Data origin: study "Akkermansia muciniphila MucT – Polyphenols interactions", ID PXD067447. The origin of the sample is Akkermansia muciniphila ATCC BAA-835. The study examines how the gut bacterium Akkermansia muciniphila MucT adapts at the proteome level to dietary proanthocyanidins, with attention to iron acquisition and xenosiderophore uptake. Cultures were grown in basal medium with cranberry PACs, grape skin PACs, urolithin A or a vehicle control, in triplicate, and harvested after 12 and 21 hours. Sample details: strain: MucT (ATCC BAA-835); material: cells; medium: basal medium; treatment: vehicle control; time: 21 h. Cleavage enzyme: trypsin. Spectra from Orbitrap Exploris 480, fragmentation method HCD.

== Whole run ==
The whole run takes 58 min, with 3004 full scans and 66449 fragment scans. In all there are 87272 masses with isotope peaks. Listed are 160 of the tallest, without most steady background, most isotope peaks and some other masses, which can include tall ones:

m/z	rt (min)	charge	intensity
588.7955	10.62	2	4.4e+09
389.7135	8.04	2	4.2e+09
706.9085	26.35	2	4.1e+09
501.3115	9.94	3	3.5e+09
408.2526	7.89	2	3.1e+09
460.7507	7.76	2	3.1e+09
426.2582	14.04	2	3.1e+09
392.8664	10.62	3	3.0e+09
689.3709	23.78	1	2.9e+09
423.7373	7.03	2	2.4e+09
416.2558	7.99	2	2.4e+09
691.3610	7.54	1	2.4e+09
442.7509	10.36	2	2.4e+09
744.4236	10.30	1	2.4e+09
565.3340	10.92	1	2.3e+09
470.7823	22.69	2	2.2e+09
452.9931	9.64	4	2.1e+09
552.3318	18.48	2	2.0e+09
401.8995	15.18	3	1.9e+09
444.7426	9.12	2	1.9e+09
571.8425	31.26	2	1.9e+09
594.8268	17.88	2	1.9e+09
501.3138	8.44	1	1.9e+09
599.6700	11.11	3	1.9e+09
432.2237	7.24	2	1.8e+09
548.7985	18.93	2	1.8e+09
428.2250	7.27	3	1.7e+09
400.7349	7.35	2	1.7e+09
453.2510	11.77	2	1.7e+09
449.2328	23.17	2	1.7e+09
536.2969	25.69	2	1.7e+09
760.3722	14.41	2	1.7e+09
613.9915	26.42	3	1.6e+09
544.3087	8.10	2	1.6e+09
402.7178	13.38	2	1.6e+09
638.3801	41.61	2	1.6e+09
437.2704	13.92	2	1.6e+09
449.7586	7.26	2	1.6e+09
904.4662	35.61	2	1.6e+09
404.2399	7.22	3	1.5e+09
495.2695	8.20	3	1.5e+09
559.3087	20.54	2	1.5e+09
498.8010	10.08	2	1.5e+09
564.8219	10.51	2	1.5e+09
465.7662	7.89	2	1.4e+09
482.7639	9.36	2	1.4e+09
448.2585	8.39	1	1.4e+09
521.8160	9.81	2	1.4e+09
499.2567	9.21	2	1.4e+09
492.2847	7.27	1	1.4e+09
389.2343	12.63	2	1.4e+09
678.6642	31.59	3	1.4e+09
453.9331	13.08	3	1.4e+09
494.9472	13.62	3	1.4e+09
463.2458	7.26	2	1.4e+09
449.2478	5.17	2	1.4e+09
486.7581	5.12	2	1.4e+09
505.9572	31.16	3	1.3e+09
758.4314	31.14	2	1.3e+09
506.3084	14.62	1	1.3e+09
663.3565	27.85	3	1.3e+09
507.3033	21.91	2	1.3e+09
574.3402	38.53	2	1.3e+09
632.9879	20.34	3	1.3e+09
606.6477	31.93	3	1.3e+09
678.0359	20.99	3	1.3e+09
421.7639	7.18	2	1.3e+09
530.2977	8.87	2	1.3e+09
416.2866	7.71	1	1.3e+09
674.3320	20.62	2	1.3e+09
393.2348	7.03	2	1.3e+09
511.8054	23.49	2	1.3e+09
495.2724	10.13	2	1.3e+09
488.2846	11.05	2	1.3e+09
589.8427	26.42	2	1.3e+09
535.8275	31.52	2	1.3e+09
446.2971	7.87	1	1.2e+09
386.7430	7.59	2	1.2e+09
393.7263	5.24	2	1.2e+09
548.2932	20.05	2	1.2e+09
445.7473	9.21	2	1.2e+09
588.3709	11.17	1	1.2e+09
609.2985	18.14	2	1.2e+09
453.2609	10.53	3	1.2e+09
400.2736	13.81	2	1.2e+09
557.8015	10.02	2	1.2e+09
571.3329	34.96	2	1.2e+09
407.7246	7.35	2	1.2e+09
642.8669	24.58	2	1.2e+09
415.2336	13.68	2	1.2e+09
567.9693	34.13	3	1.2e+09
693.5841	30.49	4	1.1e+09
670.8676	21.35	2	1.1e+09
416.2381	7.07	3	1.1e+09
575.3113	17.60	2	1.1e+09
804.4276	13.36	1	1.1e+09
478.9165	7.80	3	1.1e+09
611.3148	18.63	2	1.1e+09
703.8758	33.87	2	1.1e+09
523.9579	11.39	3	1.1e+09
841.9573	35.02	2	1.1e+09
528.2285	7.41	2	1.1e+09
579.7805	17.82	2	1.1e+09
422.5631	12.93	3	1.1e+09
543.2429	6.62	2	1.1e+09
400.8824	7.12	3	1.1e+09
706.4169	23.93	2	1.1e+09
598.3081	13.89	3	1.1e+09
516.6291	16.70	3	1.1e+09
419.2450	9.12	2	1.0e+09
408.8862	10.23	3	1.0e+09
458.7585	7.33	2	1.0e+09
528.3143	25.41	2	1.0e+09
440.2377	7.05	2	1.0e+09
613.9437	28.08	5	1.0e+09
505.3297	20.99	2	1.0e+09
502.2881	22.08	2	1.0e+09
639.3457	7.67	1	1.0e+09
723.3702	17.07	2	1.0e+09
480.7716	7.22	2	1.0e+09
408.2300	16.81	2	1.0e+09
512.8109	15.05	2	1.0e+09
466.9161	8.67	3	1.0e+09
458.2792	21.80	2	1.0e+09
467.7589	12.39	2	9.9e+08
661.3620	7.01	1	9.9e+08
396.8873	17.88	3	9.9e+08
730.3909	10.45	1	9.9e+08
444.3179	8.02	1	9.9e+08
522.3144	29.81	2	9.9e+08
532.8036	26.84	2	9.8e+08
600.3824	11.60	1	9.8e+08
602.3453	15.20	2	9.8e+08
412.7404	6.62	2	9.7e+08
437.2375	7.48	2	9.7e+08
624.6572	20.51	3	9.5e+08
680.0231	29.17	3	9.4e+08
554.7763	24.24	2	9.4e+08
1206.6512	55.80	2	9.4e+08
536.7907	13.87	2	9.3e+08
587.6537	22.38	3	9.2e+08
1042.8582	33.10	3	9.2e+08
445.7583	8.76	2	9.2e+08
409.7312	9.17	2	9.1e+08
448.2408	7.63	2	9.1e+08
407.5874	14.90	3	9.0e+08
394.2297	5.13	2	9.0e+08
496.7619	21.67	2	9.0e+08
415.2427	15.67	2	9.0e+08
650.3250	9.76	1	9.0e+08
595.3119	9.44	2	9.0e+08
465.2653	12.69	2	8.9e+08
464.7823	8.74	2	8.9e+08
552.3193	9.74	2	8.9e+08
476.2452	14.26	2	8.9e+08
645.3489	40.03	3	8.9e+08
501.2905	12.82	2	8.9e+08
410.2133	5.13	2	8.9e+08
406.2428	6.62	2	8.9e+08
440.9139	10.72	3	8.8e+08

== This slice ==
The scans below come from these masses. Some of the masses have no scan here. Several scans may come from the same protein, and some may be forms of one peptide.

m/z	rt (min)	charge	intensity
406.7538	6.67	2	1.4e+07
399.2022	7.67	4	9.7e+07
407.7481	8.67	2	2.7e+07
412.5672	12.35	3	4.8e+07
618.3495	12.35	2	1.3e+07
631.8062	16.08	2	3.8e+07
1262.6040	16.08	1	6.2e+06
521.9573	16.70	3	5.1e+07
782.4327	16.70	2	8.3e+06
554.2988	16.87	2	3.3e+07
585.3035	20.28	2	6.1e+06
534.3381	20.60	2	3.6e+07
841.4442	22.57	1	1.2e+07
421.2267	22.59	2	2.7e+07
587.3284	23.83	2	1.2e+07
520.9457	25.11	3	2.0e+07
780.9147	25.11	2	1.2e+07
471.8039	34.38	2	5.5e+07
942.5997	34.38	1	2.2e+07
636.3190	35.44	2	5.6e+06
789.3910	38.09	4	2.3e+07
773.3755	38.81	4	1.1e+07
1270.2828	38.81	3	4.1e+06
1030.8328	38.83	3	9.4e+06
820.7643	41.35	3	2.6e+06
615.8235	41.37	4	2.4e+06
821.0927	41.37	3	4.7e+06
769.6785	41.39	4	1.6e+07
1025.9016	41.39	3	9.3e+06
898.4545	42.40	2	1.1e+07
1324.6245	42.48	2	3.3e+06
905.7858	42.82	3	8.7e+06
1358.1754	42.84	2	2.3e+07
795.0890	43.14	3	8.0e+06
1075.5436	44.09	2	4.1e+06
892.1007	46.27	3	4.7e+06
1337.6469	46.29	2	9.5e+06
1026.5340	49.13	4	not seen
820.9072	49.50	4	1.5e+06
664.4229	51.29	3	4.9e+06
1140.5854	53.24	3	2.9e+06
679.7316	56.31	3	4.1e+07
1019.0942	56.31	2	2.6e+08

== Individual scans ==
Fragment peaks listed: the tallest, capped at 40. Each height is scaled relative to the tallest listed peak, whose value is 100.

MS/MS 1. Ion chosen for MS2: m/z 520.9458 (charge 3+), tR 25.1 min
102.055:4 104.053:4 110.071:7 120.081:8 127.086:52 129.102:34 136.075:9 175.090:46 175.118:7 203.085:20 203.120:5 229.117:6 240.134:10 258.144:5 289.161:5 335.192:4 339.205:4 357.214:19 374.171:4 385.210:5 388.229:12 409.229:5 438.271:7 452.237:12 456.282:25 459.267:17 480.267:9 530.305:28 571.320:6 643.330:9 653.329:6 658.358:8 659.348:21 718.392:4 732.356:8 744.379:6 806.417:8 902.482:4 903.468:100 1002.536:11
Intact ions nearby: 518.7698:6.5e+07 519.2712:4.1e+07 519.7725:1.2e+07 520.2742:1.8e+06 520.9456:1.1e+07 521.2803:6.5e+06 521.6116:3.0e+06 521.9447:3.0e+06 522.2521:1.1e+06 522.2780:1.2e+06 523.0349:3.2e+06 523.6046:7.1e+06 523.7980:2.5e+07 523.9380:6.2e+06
Peak assignments:
102.06  E immonium
104.05  M immonium
120.08  F immonium
175.09  a2+
175.12  y1+
203.09  b2+
229.12  internal VE
240.13  internal EK-H2O
258.14  internal EK
289.16  y2+
339.21  internal VEK-H2O
357.21  internal VEK
374.17  internal PFE
388.23  y3+
452.24  y8++
456.28  internal VEKV
459.27  y4+
530.31  y5+
658.36  b6+
659.35  y6+
806.42  y7+
902.48  b8+
903.47  y8+
1002.54  y9+
Proposed peptides:
#1 AMVEKVPFEAAVNR | near certain
Protein: LicD family protein (Amuc_1746, B2UMK8)

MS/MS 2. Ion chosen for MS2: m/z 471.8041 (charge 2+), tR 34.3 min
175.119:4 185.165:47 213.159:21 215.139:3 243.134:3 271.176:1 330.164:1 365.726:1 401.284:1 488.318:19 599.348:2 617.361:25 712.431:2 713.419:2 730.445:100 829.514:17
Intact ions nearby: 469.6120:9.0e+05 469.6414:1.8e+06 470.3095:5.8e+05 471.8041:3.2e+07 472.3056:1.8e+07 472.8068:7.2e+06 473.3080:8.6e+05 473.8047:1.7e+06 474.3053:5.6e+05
Peak assignments:
175.12  y1+
185.17  a2+
213.16  b2+
215.14  internal LE-CO
243.13  internal LE
271.18  y2-NH3+
330.16  internal LES
365.73  y6++
401.28  y3+
488.32  y4+
599.35  y5-H2O+
617.36  y5+
712.43  y6-H2O+
713.42  y6-NH3+
730.45  y6+
829.51  y7+
Proposed peptides:
#1 IVLESLLR | near certain
Protein: Aconitate hydratase (Amuc_0904, B2UQK1)

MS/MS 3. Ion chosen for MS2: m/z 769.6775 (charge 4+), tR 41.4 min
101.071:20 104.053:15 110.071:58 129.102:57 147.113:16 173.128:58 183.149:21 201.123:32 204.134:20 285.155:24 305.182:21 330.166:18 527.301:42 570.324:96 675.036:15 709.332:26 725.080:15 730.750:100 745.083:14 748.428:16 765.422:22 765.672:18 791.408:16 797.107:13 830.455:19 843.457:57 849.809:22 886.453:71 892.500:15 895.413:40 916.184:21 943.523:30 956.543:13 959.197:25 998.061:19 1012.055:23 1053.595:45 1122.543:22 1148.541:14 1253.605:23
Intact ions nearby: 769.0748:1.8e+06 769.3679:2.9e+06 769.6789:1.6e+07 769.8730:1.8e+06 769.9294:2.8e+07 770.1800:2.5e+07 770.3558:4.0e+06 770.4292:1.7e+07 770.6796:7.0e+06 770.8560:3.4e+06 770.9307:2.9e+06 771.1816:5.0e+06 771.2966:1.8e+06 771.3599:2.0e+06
Peak assignments:
110.07  H immonium
129.10  y1-H2O+
147.11  y1+
173.13  a2+
201.12  b2+
204.13  y2+
305.18  y3+
330.17  b3+
527.30  y11++
570.32  y6+
675.04  b17+++
730.75  y20+++
745.08  b19+++
748.43  b13++
765.42  precursor-NH3++++
765.67  precursor-NH3++++ isotope
843.46  y9+
849.81  y23+++
886.45  b8+
892.50  y24+++
916.18  y25+++
943.52  b16++
956.54  y10+
959.20  y26+++
1012.06  b17++
1053.60  y11+
Proposed peptides:
#1 SLEAKLEDIRNLLIYNHPISSVPPATGK | near certain
Protein: LicD family protein (Amuc_1746, B2UMK8)
Probably co-isolated: GVQMNLWSTGWMK, 2+, precursor 769.37. Ions: b3+ 285.16, y6+ 709.33, y7+ 895.41, y9+ 1122.54

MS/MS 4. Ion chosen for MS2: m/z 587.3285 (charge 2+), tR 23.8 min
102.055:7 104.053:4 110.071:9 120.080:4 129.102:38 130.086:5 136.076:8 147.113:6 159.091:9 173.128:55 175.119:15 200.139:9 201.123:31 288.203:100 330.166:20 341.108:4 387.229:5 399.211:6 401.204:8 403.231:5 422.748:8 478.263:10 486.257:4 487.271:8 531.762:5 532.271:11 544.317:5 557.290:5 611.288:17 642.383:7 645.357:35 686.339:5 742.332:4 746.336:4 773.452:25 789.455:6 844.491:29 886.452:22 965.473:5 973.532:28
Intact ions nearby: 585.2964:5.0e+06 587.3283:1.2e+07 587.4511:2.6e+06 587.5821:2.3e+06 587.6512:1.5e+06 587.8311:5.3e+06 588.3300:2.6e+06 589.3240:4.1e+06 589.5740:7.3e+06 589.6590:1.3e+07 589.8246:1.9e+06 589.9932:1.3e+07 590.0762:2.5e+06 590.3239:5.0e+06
Compared with scan 3, the neutral mass is about 1902.04 Da lighter. Shared peaks include scan 3's b2+, b3+ and b8+.
Peak assignments:
102.06  E immonium
173.13  a2+
175.12  y1+
200.14  internal AK
201.12  b2+
288.20  y2+
330.17  b3+
387.23  y6++
401.20  b4+
403.23  y3+
422.75  y7++
478.26  y8-H2O++
486.26  internal KLED
487.27  y8++
532.27  y4+
642.38  b6+
645.36  y5+
773.45  y6+
844.49  y7+
886.45  b8+
973.53  y8+
Proposed peptides:
#1 SLEAKLEDIR | near certain
Protein: LicD family protein (Amuc_1746, B2UMK8)

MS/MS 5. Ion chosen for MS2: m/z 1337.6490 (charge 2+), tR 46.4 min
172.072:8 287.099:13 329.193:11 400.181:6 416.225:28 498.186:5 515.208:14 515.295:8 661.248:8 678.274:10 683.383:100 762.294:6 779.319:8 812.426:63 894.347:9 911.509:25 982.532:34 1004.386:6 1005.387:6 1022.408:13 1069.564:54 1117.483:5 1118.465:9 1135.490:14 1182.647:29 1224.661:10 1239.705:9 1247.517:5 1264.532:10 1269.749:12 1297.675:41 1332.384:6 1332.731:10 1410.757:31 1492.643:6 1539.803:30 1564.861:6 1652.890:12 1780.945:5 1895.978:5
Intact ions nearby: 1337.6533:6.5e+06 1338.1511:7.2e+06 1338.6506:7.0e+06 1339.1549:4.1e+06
Peak assignments:
172.07  b2+
287.10  b3+
329.19  y3+
400.18  b4+
416.23  y4+
498.19  b5-NH3+
515.21  b5+
515.30  y5+
661.25  b6-NH3+
678.27  b6+
683.38  y7+
762.29  b7-NH3+
779.32  b7+
812.43  y8+
894.35  b8+
982.53  y10+
1004.39  b9-H2O+
1005.39  b9-NH3+
1022.41  b9+
1069.56  y11+
1117.48  b10-H2O+
1118.47  b10-NH3+
1135.49  b10+
1182.65  y12+
1247.52  b11-NH3+
1264.53  b11+
1297.68  y13+
1410.76  y14+
1492.64  b13+
1539.80  y15+
1652.89  y16+
1780.95  y17+
1895.98  y18+
Proposed peptides:
#1 NGDLDYTDQLELDLSAVEPAVSGPR | near certain
Protein: Aconitate hydratase (Amuc_0904, B2UQK1)

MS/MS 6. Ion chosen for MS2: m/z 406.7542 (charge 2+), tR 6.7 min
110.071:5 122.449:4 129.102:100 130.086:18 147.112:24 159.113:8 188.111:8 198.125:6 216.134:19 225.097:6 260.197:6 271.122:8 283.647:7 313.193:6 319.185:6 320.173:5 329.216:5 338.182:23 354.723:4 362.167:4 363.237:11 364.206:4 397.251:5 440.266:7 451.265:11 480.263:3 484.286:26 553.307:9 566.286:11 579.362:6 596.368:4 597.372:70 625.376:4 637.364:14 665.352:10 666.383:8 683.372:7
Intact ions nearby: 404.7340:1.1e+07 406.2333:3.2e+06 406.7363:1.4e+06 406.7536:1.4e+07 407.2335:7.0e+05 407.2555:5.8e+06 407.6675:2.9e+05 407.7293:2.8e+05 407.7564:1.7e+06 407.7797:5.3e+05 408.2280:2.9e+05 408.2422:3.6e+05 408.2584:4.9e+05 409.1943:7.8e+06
Peak assignments:
110.07  H immonium
129.10  y1-H2O+
130.09  y1-NH3+
147.11  y1+
198.13  b2-H2O+
216.13  b2+
225.10  internal SH
260.20  y2+
320.17  internal ISH-H2O
329.22  b3+
338.18  internal ISH
354.72  y6-NH3++
363.24  y6++
397.25  y3+
451.27  internal ISHI
484.29  y4+
553.31  b5+
579.36  y5-H2O+
597.37  y5+
666.38  b6+
Proposed peptides:
#1 SKISHIK | near certain
Protein: LicD family protein (Amuc_1746, B2UMK8)

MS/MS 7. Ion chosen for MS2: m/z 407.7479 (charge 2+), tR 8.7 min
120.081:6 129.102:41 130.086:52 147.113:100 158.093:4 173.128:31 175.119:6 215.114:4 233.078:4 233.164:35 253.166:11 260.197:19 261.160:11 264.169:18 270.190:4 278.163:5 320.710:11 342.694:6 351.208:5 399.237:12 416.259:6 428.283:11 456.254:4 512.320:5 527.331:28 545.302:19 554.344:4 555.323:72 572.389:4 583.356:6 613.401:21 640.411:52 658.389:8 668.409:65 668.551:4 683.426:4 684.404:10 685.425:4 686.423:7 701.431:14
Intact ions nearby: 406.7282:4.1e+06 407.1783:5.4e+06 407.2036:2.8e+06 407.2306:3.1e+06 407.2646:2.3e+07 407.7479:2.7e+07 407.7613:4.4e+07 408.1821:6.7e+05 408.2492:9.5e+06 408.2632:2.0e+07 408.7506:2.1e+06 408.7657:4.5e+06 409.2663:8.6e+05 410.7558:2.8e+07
Peak assignments:
158.09  y1-NH3+
175.12  y1+
215.11  y2-NH3+
253.17  b2-NH3+
270.19  b2+
342.69  y6-NH3++
351.21  y6++
399.24  b3+
416.26  y4+
512.32  b4+
545.30  y5+
583.36  b5+
Proposed peptides:
#1 LREIAGR | very likely
Protein: LicD family protein (Amuc_1746, B2UMK8)

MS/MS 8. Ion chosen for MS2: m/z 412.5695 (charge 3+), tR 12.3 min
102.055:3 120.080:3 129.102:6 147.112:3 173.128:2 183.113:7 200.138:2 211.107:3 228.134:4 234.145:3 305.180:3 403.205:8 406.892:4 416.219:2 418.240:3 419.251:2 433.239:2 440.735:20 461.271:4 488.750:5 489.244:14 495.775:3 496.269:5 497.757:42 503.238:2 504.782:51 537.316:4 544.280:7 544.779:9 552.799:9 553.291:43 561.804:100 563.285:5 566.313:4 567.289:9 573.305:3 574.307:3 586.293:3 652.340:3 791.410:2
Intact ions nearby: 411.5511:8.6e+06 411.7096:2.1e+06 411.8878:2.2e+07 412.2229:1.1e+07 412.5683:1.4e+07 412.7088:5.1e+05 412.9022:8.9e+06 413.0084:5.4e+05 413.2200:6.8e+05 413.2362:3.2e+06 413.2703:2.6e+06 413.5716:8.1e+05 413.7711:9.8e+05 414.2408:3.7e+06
Peak assignments:
120.08  F immonium
129.10  y1-H2O+
147.11  y1+
200.14  a2+
211.11  b2-NH3+
228.13  b2+
406.89  precursor-NH3+++
461.27  y7++
495.78  y8-H2O++
496.27  y8-NH3++
504.78  y8++
537.32  y4+
552.80  y9-H2O++
553.29  y9-NH3++
561.80  y9++
652.34  y5+
791.41  y6-NH3+
Proposed peptides:
#1 LNSIRDSFRK | very likely
Protein: Aconitate hydratase (Amuc_0904, B2UQK1)

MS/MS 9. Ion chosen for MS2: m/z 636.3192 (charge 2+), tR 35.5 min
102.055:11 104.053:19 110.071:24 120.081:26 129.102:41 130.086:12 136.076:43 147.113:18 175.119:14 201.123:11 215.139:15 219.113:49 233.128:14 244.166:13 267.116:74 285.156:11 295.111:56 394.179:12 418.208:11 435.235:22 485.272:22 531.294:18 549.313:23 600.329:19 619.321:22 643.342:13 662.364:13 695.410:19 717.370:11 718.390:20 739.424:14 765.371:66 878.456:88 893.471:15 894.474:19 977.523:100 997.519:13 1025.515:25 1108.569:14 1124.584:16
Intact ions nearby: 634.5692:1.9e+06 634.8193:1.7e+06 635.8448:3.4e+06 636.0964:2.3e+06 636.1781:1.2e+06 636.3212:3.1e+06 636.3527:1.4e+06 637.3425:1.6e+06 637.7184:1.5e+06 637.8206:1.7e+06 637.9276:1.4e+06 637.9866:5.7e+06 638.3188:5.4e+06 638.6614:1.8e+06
Peak assignments:
104.05  M immonium
136.08  Y immonium
175.12  y1+
267.12  a2+
295.11  b2+
394.18  b3+
418.21  y3-NH3+
435.24  y3+
531.29  y4-NH3+
662.36  y5+
765.37  y6+
878.46  y7+
977.52  y8+
1108.57  y9+
Proposed peptides:
#1 YMVLCNLPYR | near certain
Protein: LicD family protein (Amuc_1746, B2UMK8)

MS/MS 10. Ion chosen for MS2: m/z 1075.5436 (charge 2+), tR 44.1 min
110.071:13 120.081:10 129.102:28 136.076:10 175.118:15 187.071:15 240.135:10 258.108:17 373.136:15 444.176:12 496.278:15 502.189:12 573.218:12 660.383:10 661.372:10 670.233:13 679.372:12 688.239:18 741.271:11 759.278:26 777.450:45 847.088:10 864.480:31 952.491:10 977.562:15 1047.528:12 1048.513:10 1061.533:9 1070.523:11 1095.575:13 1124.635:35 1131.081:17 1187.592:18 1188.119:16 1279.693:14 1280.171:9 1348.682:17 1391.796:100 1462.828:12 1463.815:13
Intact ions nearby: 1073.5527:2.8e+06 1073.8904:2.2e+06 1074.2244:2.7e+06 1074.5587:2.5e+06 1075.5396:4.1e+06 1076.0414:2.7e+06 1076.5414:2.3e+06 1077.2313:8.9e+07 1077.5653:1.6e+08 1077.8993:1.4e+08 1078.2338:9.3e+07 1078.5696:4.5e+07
Peak assignments:
120.08  F immonium
129.10  y1-H2O+
187.07  b2+
258.11  b3+
373.14  internal AGED
444.18  b5+
496.28  y4+
670.23  b7-H2O+
688.24  b7+
741.27  b8-H2O+
759.28  b8+
777.45  y7+
864.48  y8+
977.56  y9+
1124.64  y10+
1391.80  y13+
1462.83  y14+
Proposed peptides:
#1 DAAGEDEAPGIFLSPAITFTK | very likely
Protein: LicD family protein (Amuc_1746, B2UMK8)

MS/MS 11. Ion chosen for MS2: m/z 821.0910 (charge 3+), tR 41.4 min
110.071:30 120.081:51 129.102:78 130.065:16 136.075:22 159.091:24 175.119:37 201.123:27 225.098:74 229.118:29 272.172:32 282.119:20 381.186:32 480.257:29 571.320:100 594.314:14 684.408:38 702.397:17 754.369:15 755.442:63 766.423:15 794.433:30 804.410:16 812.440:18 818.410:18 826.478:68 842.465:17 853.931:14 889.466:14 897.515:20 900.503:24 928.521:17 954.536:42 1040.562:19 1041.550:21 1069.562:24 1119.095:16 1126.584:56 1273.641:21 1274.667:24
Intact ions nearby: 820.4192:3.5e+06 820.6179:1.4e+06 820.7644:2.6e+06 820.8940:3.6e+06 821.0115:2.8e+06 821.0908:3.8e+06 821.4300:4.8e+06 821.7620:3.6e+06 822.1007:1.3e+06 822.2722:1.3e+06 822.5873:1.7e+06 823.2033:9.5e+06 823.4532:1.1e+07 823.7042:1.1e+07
Peak assignments:
110.07  H immonium
120.08  F immonium
175.12  y1+
201.12  internal VE-CO
225.10  b2+
229.12  internal VE
282.12  b3+
381.19  b4+
480.26  b5+
571.32  y5+
594.31  b11++
684.41  y6+
755.44  y7+
794.43  b8-H2O+
812.44  b8+
826.48  y8+
897.52  y9+
954.54  y10+
1041.55  b21-H2O++
1069.56  y11+
1126.58  y12+
1273.64  y13+
Proposed peptides:
#1 SHGVVGKFVEFFGDGAAALPLADR selected as M+1 | near certain
Protein: Aconitate hydratase (Amuc_0904, B2UQK1)

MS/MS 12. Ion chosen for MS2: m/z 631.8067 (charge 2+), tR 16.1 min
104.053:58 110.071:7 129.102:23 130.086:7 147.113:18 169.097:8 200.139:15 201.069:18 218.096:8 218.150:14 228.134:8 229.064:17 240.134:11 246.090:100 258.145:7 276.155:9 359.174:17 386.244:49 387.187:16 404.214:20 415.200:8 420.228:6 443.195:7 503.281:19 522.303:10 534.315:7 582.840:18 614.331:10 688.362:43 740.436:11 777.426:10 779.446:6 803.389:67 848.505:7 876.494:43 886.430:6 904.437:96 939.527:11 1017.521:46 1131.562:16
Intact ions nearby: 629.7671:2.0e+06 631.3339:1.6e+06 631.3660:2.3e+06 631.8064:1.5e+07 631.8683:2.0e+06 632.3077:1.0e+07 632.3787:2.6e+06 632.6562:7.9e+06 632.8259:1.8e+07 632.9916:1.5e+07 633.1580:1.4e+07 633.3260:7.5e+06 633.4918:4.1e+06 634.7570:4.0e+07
Peak assignments:
104.05  M immonium
129.10  y1-H2O+
130.09  y1-NH3+
147.11  y1+
200.14  internal NL-CO
218.10  a2+
228.13  internal NL
229.06  b2-NH3+
246.09  b2+
258.15  y2-H2O+
276.16  y2+
359.17  b3+
387.19  y3-NH3+
404.21  y3+
443.20  b4-NH3+
503.28  y4+
688.36  y6+
803.39  y7+
886.43  y8-H2O+
904.44  y8+
1017.52  y9+
1131.56  y10+
Proposed peptides:
#1 MNLTDGQVQEK | near certain
Protein: LicD family protein (Amuc_1746, B2UMK8)

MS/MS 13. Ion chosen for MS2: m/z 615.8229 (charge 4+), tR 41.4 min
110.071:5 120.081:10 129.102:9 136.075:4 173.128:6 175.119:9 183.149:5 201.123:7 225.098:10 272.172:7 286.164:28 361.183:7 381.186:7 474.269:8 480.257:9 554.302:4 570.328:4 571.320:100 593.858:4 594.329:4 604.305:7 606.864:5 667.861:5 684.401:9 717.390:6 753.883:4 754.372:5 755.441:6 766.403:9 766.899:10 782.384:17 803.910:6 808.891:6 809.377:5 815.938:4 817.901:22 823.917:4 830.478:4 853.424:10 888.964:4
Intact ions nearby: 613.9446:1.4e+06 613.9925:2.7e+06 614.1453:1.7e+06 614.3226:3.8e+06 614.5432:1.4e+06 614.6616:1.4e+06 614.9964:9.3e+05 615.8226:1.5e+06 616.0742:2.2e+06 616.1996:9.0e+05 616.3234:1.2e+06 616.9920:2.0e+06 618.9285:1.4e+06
Peak assignments:
110.07  H immonium
120.08  F immonium
175.12  y1+
225.10  b2+
286.16  y5++
361.18  y3+
381.19  b4+
474.27  y4+
480.26  b5+
571.32  y5+
684.40  y6+
755.44  y7+
782.38  b15++
808.89  b16-H2O++
817.90  b16++
853.42  b17++
Proposed peptides:
#1 SHGVVGKFVEFFGDGAAALPLADR | near certain
Protein: Aconitate hydratase (Amuc_0904, B2UQK1)

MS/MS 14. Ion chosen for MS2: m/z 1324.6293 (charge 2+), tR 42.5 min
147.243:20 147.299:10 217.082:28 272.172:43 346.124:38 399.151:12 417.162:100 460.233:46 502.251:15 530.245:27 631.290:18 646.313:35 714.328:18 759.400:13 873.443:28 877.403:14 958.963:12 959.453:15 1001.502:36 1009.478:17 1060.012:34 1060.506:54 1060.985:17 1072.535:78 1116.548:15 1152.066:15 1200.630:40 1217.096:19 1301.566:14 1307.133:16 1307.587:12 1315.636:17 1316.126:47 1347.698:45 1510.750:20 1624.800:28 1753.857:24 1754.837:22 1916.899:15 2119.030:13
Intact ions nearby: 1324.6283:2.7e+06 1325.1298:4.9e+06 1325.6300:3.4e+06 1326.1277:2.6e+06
Peak assignments:
217.08  b2+
272.17  y2+
346.12  b3+
399.15  b4-H2O+
417.16  b4+
460.23  y4+
502.25  a5+
530.25  b5+
631.29  b6+
646.31  y5+
714.33  b7-H2O+
759.40  y6+
873.44  y7+
877.40  b8-H2O+
958.96  y15++
1001.50  y8+
1009.48  y16++
1060.01  y17++
1060.51  y17++ isotope
1072.54  y9+
1116.55  y18++
1152.07  y19++
1200.63  y10+
1301.57  b11+
1315.64  precursor-H2O++
1316.13  precursor-NH3++
1347.70  y11+
1510.75  y12+
1624.80  y13+
1753.86  y14+
1916.90  y15+
2119.03  y17+
Proposed peptides:
#1 SEEAITTYENYFKAQNLWGMPR | near certain
Protein: Aconitate hydratase (Amuc_0904, B2UQK1)

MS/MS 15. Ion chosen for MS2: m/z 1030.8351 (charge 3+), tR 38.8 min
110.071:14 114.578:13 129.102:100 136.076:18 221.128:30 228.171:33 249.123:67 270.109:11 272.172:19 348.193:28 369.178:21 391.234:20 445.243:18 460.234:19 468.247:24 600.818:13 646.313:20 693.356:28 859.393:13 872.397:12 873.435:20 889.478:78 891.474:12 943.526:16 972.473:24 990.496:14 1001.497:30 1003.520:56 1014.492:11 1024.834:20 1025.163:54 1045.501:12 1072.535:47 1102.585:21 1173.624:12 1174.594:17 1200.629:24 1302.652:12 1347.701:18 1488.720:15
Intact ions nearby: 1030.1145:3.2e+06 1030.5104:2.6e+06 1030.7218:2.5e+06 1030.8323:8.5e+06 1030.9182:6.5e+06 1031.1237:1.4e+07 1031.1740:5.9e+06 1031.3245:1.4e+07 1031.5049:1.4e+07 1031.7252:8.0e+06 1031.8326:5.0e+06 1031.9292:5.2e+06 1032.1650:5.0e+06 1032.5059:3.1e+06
Against scan 14, this peptide measures about 442.24 Da heavier. Recurring here: scan 14's y2+, y4+, y5+, y7+, y8+, y9+, y10+ and y11+. Shifted by that mass: scan 14's b4+ to 859.39 (b8+ here), b5+ to 972.47 (b9+ here).
Peak assignments:
136.08  Y immonium
270.11  b3-NH3+
272.17  y2+
460.23  y4+
600.82  y10++
646.31  y5+
859.39  b8+
872.40  b15++
873.44  y7+
972.47  b9+
1001.50  y8+
1024.83  precursor-H2O+++
1025.16  precursor-NH3+++
1045.50  b18++
1072.54  y9+
1200.63  y10+
1347.70  y11+
Proposed peptides:
#1 QTGRSEEAITTYENYFKAQNLWGMPR | very likely
Protein: Aconitate hydratase (Amuc_0904, B2UQK1)

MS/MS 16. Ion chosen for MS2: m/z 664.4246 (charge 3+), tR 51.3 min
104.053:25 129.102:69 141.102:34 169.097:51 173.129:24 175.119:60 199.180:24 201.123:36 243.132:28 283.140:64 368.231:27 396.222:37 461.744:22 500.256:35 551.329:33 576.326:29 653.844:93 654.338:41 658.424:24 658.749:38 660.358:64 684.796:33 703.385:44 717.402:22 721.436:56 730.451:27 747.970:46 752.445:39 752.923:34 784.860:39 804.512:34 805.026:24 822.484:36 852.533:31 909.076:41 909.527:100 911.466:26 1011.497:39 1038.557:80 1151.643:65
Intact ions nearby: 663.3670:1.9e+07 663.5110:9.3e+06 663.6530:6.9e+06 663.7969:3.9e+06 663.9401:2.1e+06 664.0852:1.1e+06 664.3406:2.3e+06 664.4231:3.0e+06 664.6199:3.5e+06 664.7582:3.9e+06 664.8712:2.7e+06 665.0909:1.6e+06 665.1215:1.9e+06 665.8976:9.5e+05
Peak assignments:
175.12  y1+
658.42  precursor-H2O+++
658.75  precursor-NH3+++
730.45  y6+
747.97  y13++
804.51  y14++
852.53  b15++
909.08  b16++
Proposed peptides:
#1 LNRLPVSIRIVLESLLR | very likely
Protein: Aconitate hydratase (Amuc_0904, B2UQK1)

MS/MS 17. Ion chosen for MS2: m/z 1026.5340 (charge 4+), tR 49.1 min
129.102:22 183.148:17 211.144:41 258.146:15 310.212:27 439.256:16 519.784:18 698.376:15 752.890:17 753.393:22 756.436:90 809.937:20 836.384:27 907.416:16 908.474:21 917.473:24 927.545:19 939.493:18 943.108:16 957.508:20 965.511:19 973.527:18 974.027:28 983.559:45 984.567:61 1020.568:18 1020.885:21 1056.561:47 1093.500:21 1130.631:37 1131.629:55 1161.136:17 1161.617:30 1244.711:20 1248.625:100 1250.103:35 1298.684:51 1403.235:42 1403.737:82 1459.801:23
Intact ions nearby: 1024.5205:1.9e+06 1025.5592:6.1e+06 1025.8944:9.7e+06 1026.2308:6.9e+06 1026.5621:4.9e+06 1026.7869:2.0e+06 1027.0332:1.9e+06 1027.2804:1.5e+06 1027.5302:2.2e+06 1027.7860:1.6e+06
Peak assignments:
129.10  y1-H2O+
258.15  b3+
310.21  internal PLV
439.26  internal VIEP
519.78  b12-H2O++
698.38  b15++
836.38  y8+
907.42  y9+
939.49  b11-H2O+
957.51  b11+
1056.56  b12+
1093.50  y10+
1248.63  y23++
1298.68  b14+
1403.24  y26++
1403.74  y26++ isotope
Proposed peptides:
#1 SAVAGLGKDASVIEPLVPVDLVVDHSVQVDWAGCTDALEK | toss-up
Protein: Aconitate hydratase (Amuc_0904, B2UQK1), if the peptide is right

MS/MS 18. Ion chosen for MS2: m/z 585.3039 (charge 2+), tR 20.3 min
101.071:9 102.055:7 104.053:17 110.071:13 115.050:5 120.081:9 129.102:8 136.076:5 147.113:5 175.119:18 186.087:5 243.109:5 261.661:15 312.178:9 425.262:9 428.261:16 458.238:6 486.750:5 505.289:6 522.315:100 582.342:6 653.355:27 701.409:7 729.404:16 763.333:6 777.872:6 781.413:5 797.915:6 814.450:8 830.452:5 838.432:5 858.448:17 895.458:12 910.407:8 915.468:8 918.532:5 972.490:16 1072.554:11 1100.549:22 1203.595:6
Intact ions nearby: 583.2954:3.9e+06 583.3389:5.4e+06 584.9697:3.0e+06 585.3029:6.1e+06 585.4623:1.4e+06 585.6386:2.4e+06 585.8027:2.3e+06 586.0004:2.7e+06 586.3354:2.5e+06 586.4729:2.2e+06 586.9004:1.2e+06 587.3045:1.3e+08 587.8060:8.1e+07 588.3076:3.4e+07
Peak assignments:
102.06  E immonium
120.08  F immonium
129.10  y1-H2O+
136.08  Y immonium
147.11  y1+
186.09  b2+
763.33  b6+
838.43  y6-NH3+
910.41  b7+
Proposed peptides:
#1 NAERYEFLK | very likely
Protein: Aconitate hydratase (Amuc_0904, B2UQK1)

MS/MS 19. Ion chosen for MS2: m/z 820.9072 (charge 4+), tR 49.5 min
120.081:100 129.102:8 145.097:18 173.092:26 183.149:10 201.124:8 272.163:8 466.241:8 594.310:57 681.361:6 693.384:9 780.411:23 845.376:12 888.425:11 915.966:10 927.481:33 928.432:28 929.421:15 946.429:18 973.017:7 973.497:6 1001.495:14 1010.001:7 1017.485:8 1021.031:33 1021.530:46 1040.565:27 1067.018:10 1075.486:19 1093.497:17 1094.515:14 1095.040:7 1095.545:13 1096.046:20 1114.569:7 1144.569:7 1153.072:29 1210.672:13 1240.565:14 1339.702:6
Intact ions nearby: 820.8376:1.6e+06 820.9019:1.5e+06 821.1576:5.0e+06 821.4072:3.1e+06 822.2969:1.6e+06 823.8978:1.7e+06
Peak assignments:
120.08  F immonium
201.12  internal LS
466.24  b4+
594.31  y5+
693.38  y6+
780.41  y7+
845.38  b7+
915.97  y17++
927.48  y8+
946.43  b8+
1021.03  y19++
1021.53  y19++ isotope
1040.57  y9+
1075.49  b9-H2O+
1093.50  b9+
1210.67  y11+
1240.57  b10+
Proposed peptides:
#1 NTHLSYETFFPLGSAEFEGIIFSVPNHAR | very likely
Protein: LicD family protein (Amuc_1746, B2UMK8)

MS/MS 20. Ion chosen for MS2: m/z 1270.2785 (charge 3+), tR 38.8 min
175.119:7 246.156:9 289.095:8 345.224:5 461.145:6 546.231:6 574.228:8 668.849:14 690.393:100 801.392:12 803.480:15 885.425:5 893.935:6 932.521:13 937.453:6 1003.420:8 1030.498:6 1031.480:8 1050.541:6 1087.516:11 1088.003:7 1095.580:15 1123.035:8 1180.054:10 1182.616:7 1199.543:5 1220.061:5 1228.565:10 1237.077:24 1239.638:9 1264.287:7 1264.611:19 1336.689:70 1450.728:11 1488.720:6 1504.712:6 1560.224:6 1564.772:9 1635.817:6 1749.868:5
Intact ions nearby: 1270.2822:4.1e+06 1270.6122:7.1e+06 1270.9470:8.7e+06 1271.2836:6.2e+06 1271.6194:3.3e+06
Peak assignments:
175.12  y1+
246.16  y2+
289.10  b2+
345.22  y3+
461.15  b4+
546.23  a5+
574.23  b5+
668.85  y12++
690.39  y6+
801.39  b7+
803.48  y7+
885.43  b8-NH3+
893.94  b16++
932.52  y8+
937.45  b17++
1030.50  b18++
1031.48  b9+
1087.52  b19++
1095.58  y9+
1123.04  b20++
1180.05  b21++
1182.62  y10+
1228.57  b22-NH3++
1237.08  b22++
1239.64  y11+
1264.29  precursor-H2O+++
1264.61  precursor-NH3+++
1336.69  y12+
1450.73  y13+
1488.72  b13+
1504.71  y27++
1560.22  b28++
1564.77  y14+
1635.82  y15+
1749.87  y16+
Proposed peptides:
#1 NC[Propionamide]DGLKVTEKDVDNLASWNANNPGSYEIPFTVAR | likely
Protein: Aconitate hydratase (Amuc_0904, B2UQK1), if the peptide is right

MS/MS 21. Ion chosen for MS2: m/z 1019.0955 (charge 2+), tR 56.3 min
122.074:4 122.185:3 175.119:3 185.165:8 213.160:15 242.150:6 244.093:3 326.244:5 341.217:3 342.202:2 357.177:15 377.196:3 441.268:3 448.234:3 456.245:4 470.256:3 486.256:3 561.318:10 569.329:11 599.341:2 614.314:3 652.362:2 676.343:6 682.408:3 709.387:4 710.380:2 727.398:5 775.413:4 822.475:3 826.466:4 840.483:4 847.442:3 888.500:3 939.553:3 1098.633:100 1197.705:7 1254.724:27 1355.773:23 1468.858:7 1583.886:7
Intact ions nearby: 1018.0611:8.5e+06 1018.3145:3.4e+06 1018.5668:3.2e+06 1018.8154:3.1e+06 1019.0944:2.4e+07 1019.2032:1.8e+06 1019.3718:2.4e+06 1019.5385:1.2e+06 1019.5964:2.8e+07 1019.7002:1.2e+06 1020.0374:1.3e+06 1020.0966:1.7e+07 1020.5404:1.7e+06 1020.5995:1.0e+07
Peak assignments:
175.12  y1+
185.17  a2+
213.16  b2+
242.15  internal LQ
244.09  internal QD
326.24  b3+
341.22  internal VLQ
357.18  internal LQD
377.20  y3+
441.27  internal LLVD
448.23  y4+
456.25  internal VLQD
561.32  y5+
569.33  b5+
676.34  y6+
682.41  b6+
775.41  y7+
822.48  b8-H2O+
840.48  b8+
888.50  y8+
939.55  b9+
1098.63  y10+
1197.71  y11+
1254.72  y12+
1355.77  y13+
1468.86  y14+
1583.89  y15+
Proposed peptides:
#1 IVLQDLTGVPLLVDLAAMR | near certain
Protein: Aconitate hydratase (Amuc_0904, B2UQK1)

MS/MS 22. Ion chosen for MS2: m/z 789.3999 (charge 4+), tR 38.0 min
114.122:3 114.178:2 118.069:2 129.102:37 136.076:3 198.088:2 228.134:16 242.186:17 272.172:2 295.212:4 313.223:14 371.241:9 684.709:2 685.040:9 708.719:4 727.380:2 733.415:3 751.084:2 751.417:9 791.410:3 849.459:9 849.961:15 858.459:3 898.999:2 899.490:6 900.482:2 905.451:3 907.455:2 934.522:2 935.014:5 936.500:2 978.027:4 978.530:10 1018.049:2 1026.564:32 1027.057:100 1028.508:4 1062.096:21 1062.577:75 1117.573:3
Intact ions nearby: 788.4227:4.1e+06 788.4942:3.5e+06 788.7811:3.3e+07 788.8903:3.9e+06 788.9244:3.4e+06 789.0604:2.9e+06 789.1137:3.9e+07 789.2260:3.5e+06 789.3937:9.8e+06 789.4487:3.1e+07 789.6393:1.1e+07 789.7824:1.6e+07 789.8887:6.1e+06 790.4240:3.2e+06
Peak assignments:
129.10  y1-H2O+
136.08  Y immonium
733.42  y12++
849.46  y14-H2O++
849.96  y14-NH3++
858.46  y14++
Proposed peptides:
#1 QYLQFFYGDYLSYPERIQFKHPSVK selected as M+1 | toss-up
#2 QYLQ[Deamidated]FFYGDYLSYPERIQFKHPSVK | long shot
Protein: LicD family protein (Amuc_1746, B2UMK8), if the peptide is right

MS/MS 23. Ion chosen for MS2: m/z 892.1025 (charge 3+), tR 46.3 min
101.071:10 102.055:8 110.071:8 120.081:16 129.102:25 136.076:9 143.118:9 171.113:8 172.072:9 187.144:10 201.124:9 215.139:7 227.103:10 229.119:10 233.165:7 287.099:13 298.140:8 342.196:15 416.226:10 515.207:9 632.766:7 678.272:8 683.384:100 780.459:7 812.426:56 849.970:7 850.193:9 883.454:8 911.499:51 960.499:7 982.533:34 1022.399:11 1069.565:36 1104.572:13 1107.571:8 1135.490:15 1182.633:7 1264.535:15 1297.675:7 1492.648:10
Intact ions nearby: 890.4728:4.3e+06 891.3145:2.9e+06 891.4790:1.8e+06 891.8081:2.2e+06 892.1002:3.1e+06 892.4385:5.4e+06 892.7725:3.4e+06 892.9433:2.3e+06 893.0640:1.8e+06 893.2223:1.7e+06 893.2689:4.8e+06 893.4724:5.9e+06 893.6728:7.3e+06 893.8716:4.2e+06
Same neutral mass as scan 5, at another charge and at about the same time. Recurring here: that scan's b11+, b13+, y4+, y7+, y8+, y10+, y11+ and y13+.
Peak assignments:
101.07  Q immonium
102.06  E immonium
136.08  Y immonium
143.12  internal AV-CO
171.11  internal AV
172.07  b2+
201.12  internal LS
227.10  internal EP
229.12  internal DL
287.10  b3+
298.14  internal EPA
342.20  y7++
416.23  y4+
515.21  b5+
678.27  b6+
683.38  y7+
812.43  y8+
911.50  y9+
982.53  y10+
1022.40  b9+
1069.57  y11+
1135.49  b10+
1264.54  b11+
1297.68  y13+
1492.65  b13+
Proposed peptides:
#1 NGDLDYTDQLELDLSAVEPAVSGPR | near certain
Protein: Aconitate hydratase (Amuc_0904, B2UQK1)

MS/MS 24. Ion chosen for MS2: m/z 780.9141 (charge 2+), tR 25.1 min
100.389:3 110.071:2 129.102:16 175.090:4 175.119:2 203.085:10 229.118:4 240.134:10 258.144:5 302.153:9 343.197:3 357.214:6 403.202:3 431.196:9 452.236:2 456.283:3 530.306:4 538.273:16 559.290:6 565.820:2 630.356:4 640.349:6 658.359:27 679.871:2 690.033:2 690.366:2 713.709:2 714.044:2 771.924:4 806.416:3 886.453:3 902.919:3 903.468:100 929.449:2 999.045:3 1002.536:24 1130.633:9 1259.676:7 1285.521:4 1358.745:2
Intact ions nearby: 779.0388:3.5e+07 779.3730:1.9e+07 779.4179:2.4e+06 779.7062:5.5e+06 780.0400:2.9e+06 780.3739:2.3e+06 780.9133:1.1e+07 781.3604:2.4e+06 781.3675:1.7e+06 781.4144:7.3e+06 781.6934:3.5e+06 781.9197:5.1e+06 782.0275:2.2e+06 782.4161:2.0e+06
The same neutral mass as scan 1, at another charge and at about the same time. The peaks in common include that scan's b2+, b6+, y1+, y5+, y7+, y8+, y8++ and y9+.
Peak assignments:
175.09  a2+
175.12  y1+
203.09  b2+
229.12  internal VE
240.13  internal EK-H2O
258.14  internal EK
302.15  b3+
357.21  internal VEK
403.20  a4+
431.20  b4+
452.24  y8++
456.28  internal VEKV
530.31  y5+
559.29  b5+
565.82  y10++
640.35  b6-H2O+
658.36  b6+
679.87  y12++
806.42  y7+
903.47  y8+
1002.54  y9+
1130.63  y10+
1259.68  y11+
1358.75  y12+
Proposed peptides:
#1 AMVEKVPFEAAVNR | near certain
Protein: LicD family protein (Amuc_1746, B2UMK8)

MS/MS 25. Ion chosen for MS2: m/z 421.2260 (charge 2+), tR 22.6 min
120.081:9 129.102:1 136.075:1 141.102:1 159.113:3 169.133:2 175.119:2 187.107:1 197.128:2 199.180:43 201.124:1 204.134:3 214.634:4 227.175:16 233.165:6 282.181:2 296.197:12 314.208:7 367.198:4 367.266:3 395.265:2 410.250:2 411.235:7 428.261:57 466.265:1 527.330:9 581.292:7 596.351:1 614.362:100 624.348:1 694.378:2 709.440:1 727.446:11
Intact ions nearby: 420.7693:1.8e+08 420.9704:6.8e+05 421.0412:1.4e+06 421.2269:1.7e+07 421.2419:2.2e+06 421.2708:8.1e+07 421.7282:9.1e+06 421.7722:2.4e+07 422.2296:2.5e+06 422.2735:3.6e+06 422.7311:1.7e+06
Peak assignments:
120.08  F immonium
129.10  y1-H2O+
136.08  Y immonium
187.11  y2-NH3+
204.13  y2+
233.17  a2+
367.20  y3+
466.27  y4+
581.29  y5+
694.38  y6+
Proposed peptides:
#1 FIDVYGK | very likely
Protein: LicD family protein (Amuc_1746, B2UMK8)
Probably co-isolated: LLSVPVGR, 2+, precursor 420.77. Ions: y1+ 175.12, b2+ 227.18, b3+ 314.21, y4+ 428.26, y5+ 527.33, y6+ 614.36, y7+ 727.45

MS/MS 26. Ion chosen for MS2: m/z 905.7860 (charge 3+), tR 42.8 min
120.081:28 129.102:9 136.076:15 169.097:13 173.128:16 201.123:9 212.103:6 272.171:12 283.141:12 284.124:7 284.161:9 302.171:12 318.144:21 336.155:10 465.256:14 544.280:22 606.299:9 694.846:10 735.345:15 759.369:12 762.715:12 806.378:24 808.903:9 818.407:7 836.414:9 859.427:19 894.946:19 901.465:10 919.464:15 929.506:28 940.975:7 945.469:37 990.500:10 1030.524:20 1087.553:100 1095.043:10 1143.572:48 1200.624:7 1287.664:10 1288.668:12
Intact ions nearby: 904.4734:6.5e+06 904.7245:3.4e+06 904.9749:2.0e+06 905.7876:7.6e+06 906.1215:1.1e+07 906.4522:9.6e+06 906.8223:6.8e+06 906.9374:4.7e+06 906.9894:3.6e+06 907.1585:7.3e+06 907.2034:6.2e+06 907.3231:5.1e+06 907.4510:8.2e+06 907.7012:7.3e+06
Peak assignments:
120.08  F immonium
136.08  Y immonium
169.10  internal PA
173.13  internal SL-CO
201.12  internal SL
272.17  y2+
283.14  internal PGQ
318.14  b3-H2O+
336.16  b3+
544.28  y10++
606.30  y5+
735.35  y6+
806.38  y7+
818.41  b9-H2O+
836.41  b9+
919.46  y8+
1087.55  y10+
1287.66  y12+
1288.67  y12+ isotope
Proposed peptides:
#1 STFITGAGTPGQFYSLPALAENGYPR | very likely
Protein: Aconitate hydratase (Amuc_0904, B2UQK1)

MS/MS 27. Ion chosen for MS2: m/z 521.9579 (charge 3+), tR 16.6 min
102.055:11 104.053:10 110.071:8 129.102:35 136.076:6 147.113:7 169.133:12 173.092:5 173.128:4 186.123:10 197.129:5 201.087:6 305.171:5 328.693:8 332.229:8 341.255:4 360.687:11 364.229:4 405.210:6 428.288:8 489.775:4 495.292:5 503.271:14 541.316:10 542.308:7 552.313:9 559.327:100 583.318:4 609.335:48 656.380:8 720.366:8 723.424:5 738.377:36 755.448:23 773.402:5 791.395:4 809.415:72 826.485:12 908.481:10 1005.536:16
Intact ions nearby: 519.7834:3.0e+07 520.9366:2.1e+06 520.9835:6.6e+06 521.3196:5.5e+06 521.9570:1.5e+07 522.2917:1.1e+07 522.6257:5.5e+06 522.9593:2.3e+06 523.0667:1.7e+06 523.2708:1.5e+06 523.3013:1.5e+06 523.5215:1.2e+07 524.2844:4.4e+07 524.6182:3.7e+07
Peak assignments:
102.06  E immonium
104.05  M immonium
129.10  y1-H2O+
136.08  Y immonium
147.11  y1+
169.13  internal PV-CO
173.09  internal AE-CO
186.12  internal GK
197.13  internal PV
201.09  internal AE
305.17  y6++
328.69  b6++
332.23  y3+
341.26  b3+
360.69  y7-H2O++
405.21  y8++
428.29  b4+
495.29  y4+
503.27  y10++
541.32  b5-H2O+
552.31  y5+
559.33  b5+
609.34  y6+
656.38  b6+
720.37  y7-H2O+
738.38  y7+
755.45  b7+
809.42  y8+
826.49  b8+
908.48  y9+
1005.54  y10+
Proposed peptides:
#1 KLVSMPVAEGGYGKK | near certain
Protein: Aconitate hydratase (Amuc_0904, B2UQK1)

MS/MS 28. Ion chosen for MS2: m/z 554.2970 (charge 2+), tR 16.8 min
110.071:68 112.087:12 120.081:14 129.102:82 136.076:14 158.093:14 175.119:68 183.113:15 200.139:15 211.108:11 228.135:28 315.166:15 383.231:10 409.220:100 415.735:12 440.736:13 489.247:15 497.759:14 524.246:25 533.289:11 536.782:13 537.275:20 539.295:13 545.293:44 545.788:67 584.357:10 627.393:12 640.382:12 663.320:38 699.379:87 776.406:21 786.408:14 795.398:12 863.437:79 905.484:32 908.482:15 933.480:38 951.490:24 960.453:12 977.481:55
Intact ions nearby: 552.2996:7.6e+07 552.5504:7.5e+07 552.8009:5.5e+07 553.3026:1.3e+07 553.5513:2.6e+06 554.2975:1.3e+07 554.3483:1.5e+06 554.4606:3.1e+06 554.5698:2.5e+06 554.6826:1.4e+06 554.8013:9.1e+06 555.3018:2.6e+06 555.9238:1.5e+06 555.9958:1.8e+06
Relative to scan 8, this peptide measures about 128.11 Da lighter. Recurring here: scan 8's b2+. Shifted by that mass, divided by the ion's charge: that scan's y4+ to 409.22 (y3+ here), y5+ to 524.25 (y4+ here), y8++ to 440.74 (y7++ here), y9++ to 497.76 (y8++ here).
Peak assignments:
112.09  R-NH3 immonium
120.08  F immonium
158.09  y1-NH3+
175.12  y1+
200.14  a2+
211.11  b2-NH3+
228.14  b2+
315.17  b3+
409.22  y3+
440.74  y7++
489.25  y8-NH3++
497.76  y8++
524.25  y4+
545.29  precursor-H2O++
545.79  precursor-NH3++
584.36  b5+
663.32  y5-NH3+
699.38  b6+
776.41  y6-NH3+
786.41  b7+
863.44  y7-NH3+
905.48  a8+
933.48  b8+
977.48  y8-NH3+
Proposed peptides:
#1 LNSIRDSFR | near certain
Protein: Aconitate hydratase (Amuc_0904, B2UQK1)

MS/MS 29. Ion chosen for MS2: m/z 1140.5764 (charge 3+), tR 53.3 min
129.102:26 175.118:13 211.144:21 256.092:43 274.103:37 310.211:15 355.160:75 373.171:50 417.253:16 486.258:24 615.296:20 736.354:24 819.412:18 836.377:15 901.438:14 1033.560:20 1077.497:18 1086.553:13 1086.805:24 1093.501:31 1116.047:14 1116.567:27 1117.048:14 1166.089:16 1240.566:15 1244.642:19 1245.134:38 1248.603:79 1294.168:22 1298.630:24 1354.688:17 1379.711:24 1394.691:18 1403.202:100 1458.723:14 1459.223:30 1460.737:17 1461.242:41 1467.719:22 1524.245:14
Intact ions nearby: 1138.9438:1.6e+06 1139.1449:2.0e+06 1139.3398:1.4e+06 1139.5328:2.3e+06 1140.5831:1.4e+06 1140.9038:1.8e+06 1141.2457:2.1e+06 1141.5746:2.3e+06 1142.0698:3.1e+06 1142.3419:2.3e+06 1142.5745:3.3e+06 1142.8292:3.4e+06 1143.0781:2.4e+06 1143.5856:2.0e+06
Peak assignments:
129.10  y1-H2O+
211.14  internal PL
256.09  b3-H2O+
274.10  b3+
310.21  internal PLV
355.16  b4-H2O+
373.17  b4+
486.26  b5+
615.30  b6+
836.38  y8+
1093.50  y10+
1248.60  y23++
1354.69  y25++
1394.69  y26-NH3++
1403.20  y26++
1458.72  y27-H2O++
1459.22  y27-NH3++
1467.72  y27++
1524.25  y28++
Proposed peptides:
#1 DASVIEPLVPVDLVVDHSVQVDWAGCTDALEK | very likely
Protein: Aconitate hydratase (Amuc_0904, B2UQK1)

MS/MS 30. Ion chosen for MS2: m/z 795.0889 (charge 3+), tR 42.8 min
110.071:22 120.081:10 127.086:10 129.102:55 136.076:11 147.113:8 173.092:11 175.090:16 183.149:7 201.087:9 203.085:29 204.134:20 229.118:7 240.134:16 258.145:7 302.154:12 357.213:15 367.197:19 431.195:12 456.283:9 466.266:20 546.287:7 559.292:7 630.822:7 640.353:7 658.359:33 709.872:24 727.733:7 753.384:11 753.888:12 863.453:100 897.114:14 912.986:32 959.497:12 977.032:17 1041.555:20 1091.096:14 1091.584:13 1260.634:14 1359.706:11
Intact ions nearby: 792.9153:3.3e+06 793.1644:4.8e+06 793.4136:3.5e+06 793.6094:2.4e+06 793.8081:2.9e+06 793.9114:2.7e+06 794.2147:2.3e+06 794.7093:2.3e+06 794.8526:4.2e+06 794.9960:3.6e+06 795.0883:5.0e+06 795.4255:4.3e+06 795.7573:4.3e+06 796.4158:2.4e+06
Compared with scan 1, the neutral mass is about 822.43 Da heavier. Recurring here: scan 1's b2+ and b6+. Shifted by that mass, divided by the ion's charge: scan 1's y8++ to 863.45 (y15++ here).
Peak assignments:
120.08  F immonium
129.10  y1-H2O+
136.08  Y immonium
147.11  y1+
173.09  internal EA-CO
175.09  a2+
201.09  internal EA
203.09  b2+
204.13  y2+
229.12  internal VE
240.13  internal EK-H2O
258.15  internal EK
302.15  b3+
357.21  internal VEK
367.20  y3+
431.20  b4+
456.28  internal VEKV
466.27  y4+
559.29  b5+
640.35  b6-H2O+
658.36  b6+
727.73  y19+++
863.45  y15++
912.99  y16++
959.50  b17++
977.03  y17++
1041.56  y18++
1091.10  y19++
Proposed peptides:
#1 AMVEKVPFEAAVNRFIDVYGK | very likely
Protein: LicD family protein (Amuc_1746, B2UMK8)

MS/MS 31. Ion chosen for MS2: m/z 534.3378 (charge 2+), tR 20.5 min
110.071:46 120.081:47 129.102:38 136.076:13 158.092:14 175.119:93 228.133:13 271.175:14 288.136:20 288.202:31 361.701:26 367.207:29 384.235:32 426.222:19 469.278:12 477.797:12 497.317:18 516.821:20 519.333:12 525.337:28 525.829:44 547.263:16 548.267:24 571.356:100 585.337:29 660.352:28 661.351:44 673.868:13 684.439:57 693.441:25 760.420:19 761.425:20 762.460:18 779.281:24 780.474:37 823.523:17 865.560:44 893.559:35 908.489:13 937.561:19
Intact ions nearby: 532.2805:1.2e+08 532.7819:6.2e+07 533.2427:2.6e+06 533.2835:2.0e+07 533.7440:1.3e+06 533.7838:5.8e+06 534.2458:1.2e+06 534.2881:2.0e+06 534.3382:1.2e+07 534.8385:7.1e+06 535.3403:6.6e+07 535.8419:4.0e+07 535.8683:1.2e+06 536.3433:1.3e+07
Peak assignments:
158.09  y1-NH3+
175.12  y1+
228.13  b2+
271.18  y2-NH3+
288.20  y2+
367.21  b3-NH3+
384.24  b3+
469.28  y8-NH3++
477.80  y8++
497.32  b4+
525.34  precursor-H2O++
525.83  precursor-NH3++
571.36  y5+
684.44  y6+
693.44  b6+
762.46  b7-H2O+
780.47  b7+
823.52  y7-NH3+
865.56  a8+
893.56  b8+
937.56  y8-NH3+
Proposed peptides:
#1 LNRLPVSIR | near certain
Protein: Aconitate hydratase (Amuc_0904, B2UQK1)

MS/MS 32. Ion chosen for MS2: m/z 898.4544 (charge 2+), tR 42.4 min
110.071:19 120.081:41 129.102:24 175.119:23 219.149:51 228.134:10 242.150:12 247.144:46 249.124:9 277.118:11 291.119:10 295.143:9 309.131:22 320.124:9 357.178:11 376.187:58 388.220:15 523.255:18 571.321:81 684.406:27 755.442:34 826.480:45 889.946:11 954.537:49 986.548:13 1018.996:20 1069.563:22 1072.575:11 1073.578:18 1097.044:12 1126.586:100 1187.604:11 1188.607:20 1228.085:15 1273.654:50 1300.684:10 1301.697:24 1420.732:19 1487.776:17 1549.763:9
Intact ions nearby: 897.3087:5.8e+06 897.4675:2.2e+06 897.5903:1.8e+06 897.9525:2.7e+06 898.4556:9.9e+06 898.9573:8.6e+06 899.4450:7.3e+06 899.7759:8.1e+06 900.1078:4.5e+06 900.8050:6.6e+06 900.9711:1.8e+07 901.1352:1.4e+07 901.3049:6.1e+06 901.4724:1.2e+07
Compared with scan 13, this peptide measures about 664.37 Da lighter. Recurring here: scan 13's y1+, y5+, y6+ and y7+.
Peak assignments:
120.08  F immonium
175.12  y1+
219.15  a2+
247.14  b2+
249.12  internal EF-CO
277.12  internal EF
295.14  internal FF
320.12  internal FGD
376.19  b3+
523.26  b4+
571.32  y5+
684.41  y6+
755.44  y7+
826.48  y8+
889.95  precursor-NH3++
954.54  y10+
1069.56  y11+
1126.59  y12+
1273.65  y13+
1420.73  y14+
1549.76  y15+
Proposed peptides:
#1 FVEFFGDGAAALPLADR | near certain
Protein: Aconitate hydratase (Amuc_0904, B2UQK1)

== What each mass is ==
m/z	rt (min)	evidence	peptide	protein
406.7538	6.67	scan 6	SKISHIK	LicD family protein (B2UMK8)
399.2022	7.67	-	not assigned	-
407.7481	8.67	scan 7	LREIAGR	LicD family protein (B2UMK8)
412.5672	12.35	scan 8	LNSIRDSFRK	Aconitate hydratase (B2UQK1)
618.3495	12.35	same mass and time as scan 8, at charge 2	LNSIRDSFRK	Aconitate hydratase (B2UQK1)
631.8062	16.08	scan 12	MNLTDGQVQEK	LicD family protein (B2UMK8)
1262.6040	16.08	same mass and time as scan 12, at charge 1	MNLTDGQVQEK	LicD family protein (B2UMK8)
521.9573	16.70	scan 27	KLVSMPVAEGGYGKK	Aconitate hydratase (B2UQK1)
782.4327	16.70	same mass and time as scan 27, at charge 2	KLVSMPVAEGGYGKK	Aconitate hydratase (B2UQK1)
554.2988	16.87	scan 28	LNSIRDSFR	Aconitate hydratase (B2UQK1)
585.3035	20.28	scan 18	NAERYEFLK	Aconitate hydratase (B2UQK1)
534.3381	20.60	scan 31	LNRLPVSIR	Aconitate hydratase (B2UQK1)
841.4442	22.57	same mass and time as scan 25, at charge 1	FIDVYGK	LicD family protein (B2UMK8)
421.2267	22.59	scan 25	FIDVYGK	LicD family protein (B2UMK8)
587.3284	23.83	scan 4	SLEAKLEDIR	LicD family protein (B2UMK8)
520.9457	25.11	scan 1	AMVEKVPFEAAVNR	LicD family protein (B2UMK8)
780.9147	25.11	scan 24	AMVEKVPFEAAVNR	LicD family protein (B2UMK8)
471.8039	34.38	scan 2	IVLESLLR	Aconitate hydratase (B2UQK1)
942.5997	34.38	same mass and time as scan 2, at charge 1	IVLESLLR	Aconitate hydratase (B2UQK1)
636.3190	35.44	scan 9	YMVLCNLPYR	LicD family protein (B2UMK8)
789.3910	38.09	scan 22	QYLQFFYGDYLSYPERIQFKHPSVK selected as M+1 (only a guess)	LicD family protein (B2UMK8), if the peptide is right
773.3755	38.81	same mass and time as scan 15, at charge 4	QTGRSEEAITTYENYFKAQNLWGMPR	Aconitate hydratase (B2UQK1)
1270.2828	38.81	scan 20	NC[Propionamide]DGLKVTEKDVDNLASWNANNPGSYEIPFTVAR (uncertain)	Aconitate hydratase (B2UQK1), if the peptide is right
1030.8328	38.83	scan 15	QTGRSEEAITTYENYFKAQNLWGMPR	Aconitate hydratase (B2UQK1)
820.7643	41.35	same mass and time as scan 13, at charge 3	SHGVVGKFVEFFGDGAAALPLADR	Aconitate hydratase (B2UQK1)
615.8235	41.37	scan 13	SHGVVGKFVEFFGDGAAALPLADR	Aconitate hydratase (B2UQK1)
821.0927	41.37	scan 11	SHGVVGKFVEFFGDGAAALPLADR selected as M+1	Aconitate hydratase (B2UQK1)
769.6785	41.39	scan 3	SLEAKLEDIRNLLIYNHPISSVPPATGK	LicD family protein (B2UMK8)
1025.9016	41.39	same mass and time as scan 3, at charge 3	SLEAKLEDIRNLLIYNHPISSVPPATGK	LicD family protein (B2UMK8)
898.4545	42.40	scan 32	FVEFFGDGAAALPLADR	Aconitate hydratase (B2UQK1)
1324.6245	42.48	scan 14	SEEAITTYENYFKAQNLWGMPR	Aconitate hydratase (B2UQK1)
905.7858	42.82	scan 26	STFITGAGTPGQFYSLPALAENGYPR	Aconitate hydratase (B2UQK1)
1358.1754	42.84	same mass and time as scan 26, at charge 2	STFITGAGTPGQFYSLPALAENGYPR	Aconitate hydratase (B2UQK1)
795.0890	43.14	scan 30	AMVEKVPFEAAVNRFIDVYGK	LicD family protein (B2UMK8)
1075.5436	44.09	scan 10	DAAGEDEAPGIFLSPAITFTK	LicD family protein (B2UMK8)
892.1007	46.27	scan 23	NGDLDYTDQLELDLSAVEPAVSGPR	Aconitate hydratase (B2UQK1)
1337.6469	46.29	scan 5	NGDLDYTDQLELDLSAVEPAVSGPR	Aconitate hydratase (B2UQK1)
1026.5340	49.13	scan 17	SAVAGLGKDASVIEPLVPVDLVVDHSVQVDWAGCTDALEK (uncertain)	Aconitate hydratase (B2UQK1), if the peptide is right
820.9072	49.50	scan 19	NTHLSYETFFPLGSAEFEGIIFSVPNHAR	LicD family protein (B2UMK8)
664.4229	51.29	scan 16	LNRLPVSIRIVLESLLR	Aconitate hydratase (B2UQK1)
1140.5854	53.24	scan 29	DASVIEPLVPVDLVVDHSVQVDWAGCTDALEK	Aconitate hydratase (B2UQK1)
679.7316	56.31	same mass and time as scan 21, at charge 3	IVLQDLTGVPLLVDLAAMR	Aconitate hydratase (B2UQK1)
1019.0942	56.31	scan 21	IVLQDLTGVPLLVDLAAMR	Aconitate hydratase (B2UQK1)

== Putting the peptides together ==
- Scans 1, 3, 4, 6, 7, 9, 10, 12, 19, 24, 25 and 30: 11 peptides of LicD family protein (Amuc_1746, B2UMK8). These scans cover residues 2-25, 37-64, 197-207, 217-266 and 292-312 of its 319 residues. Scan 22 may belong here too.
- Scans 2, 5, 8, 11, 13, 14, 15, 16, 18, 21, 23, 26, 27, 28, 29, 31 and 32: 15 peptides of Aconitate hydratase (Amuc_0904, B2UQK1). These scans cover residues 7-49, 84-102, 111-142, 151-159, 271-294, 323-373 and 381-404 of its 917 residues. Scans 17 and 20 may belong here too.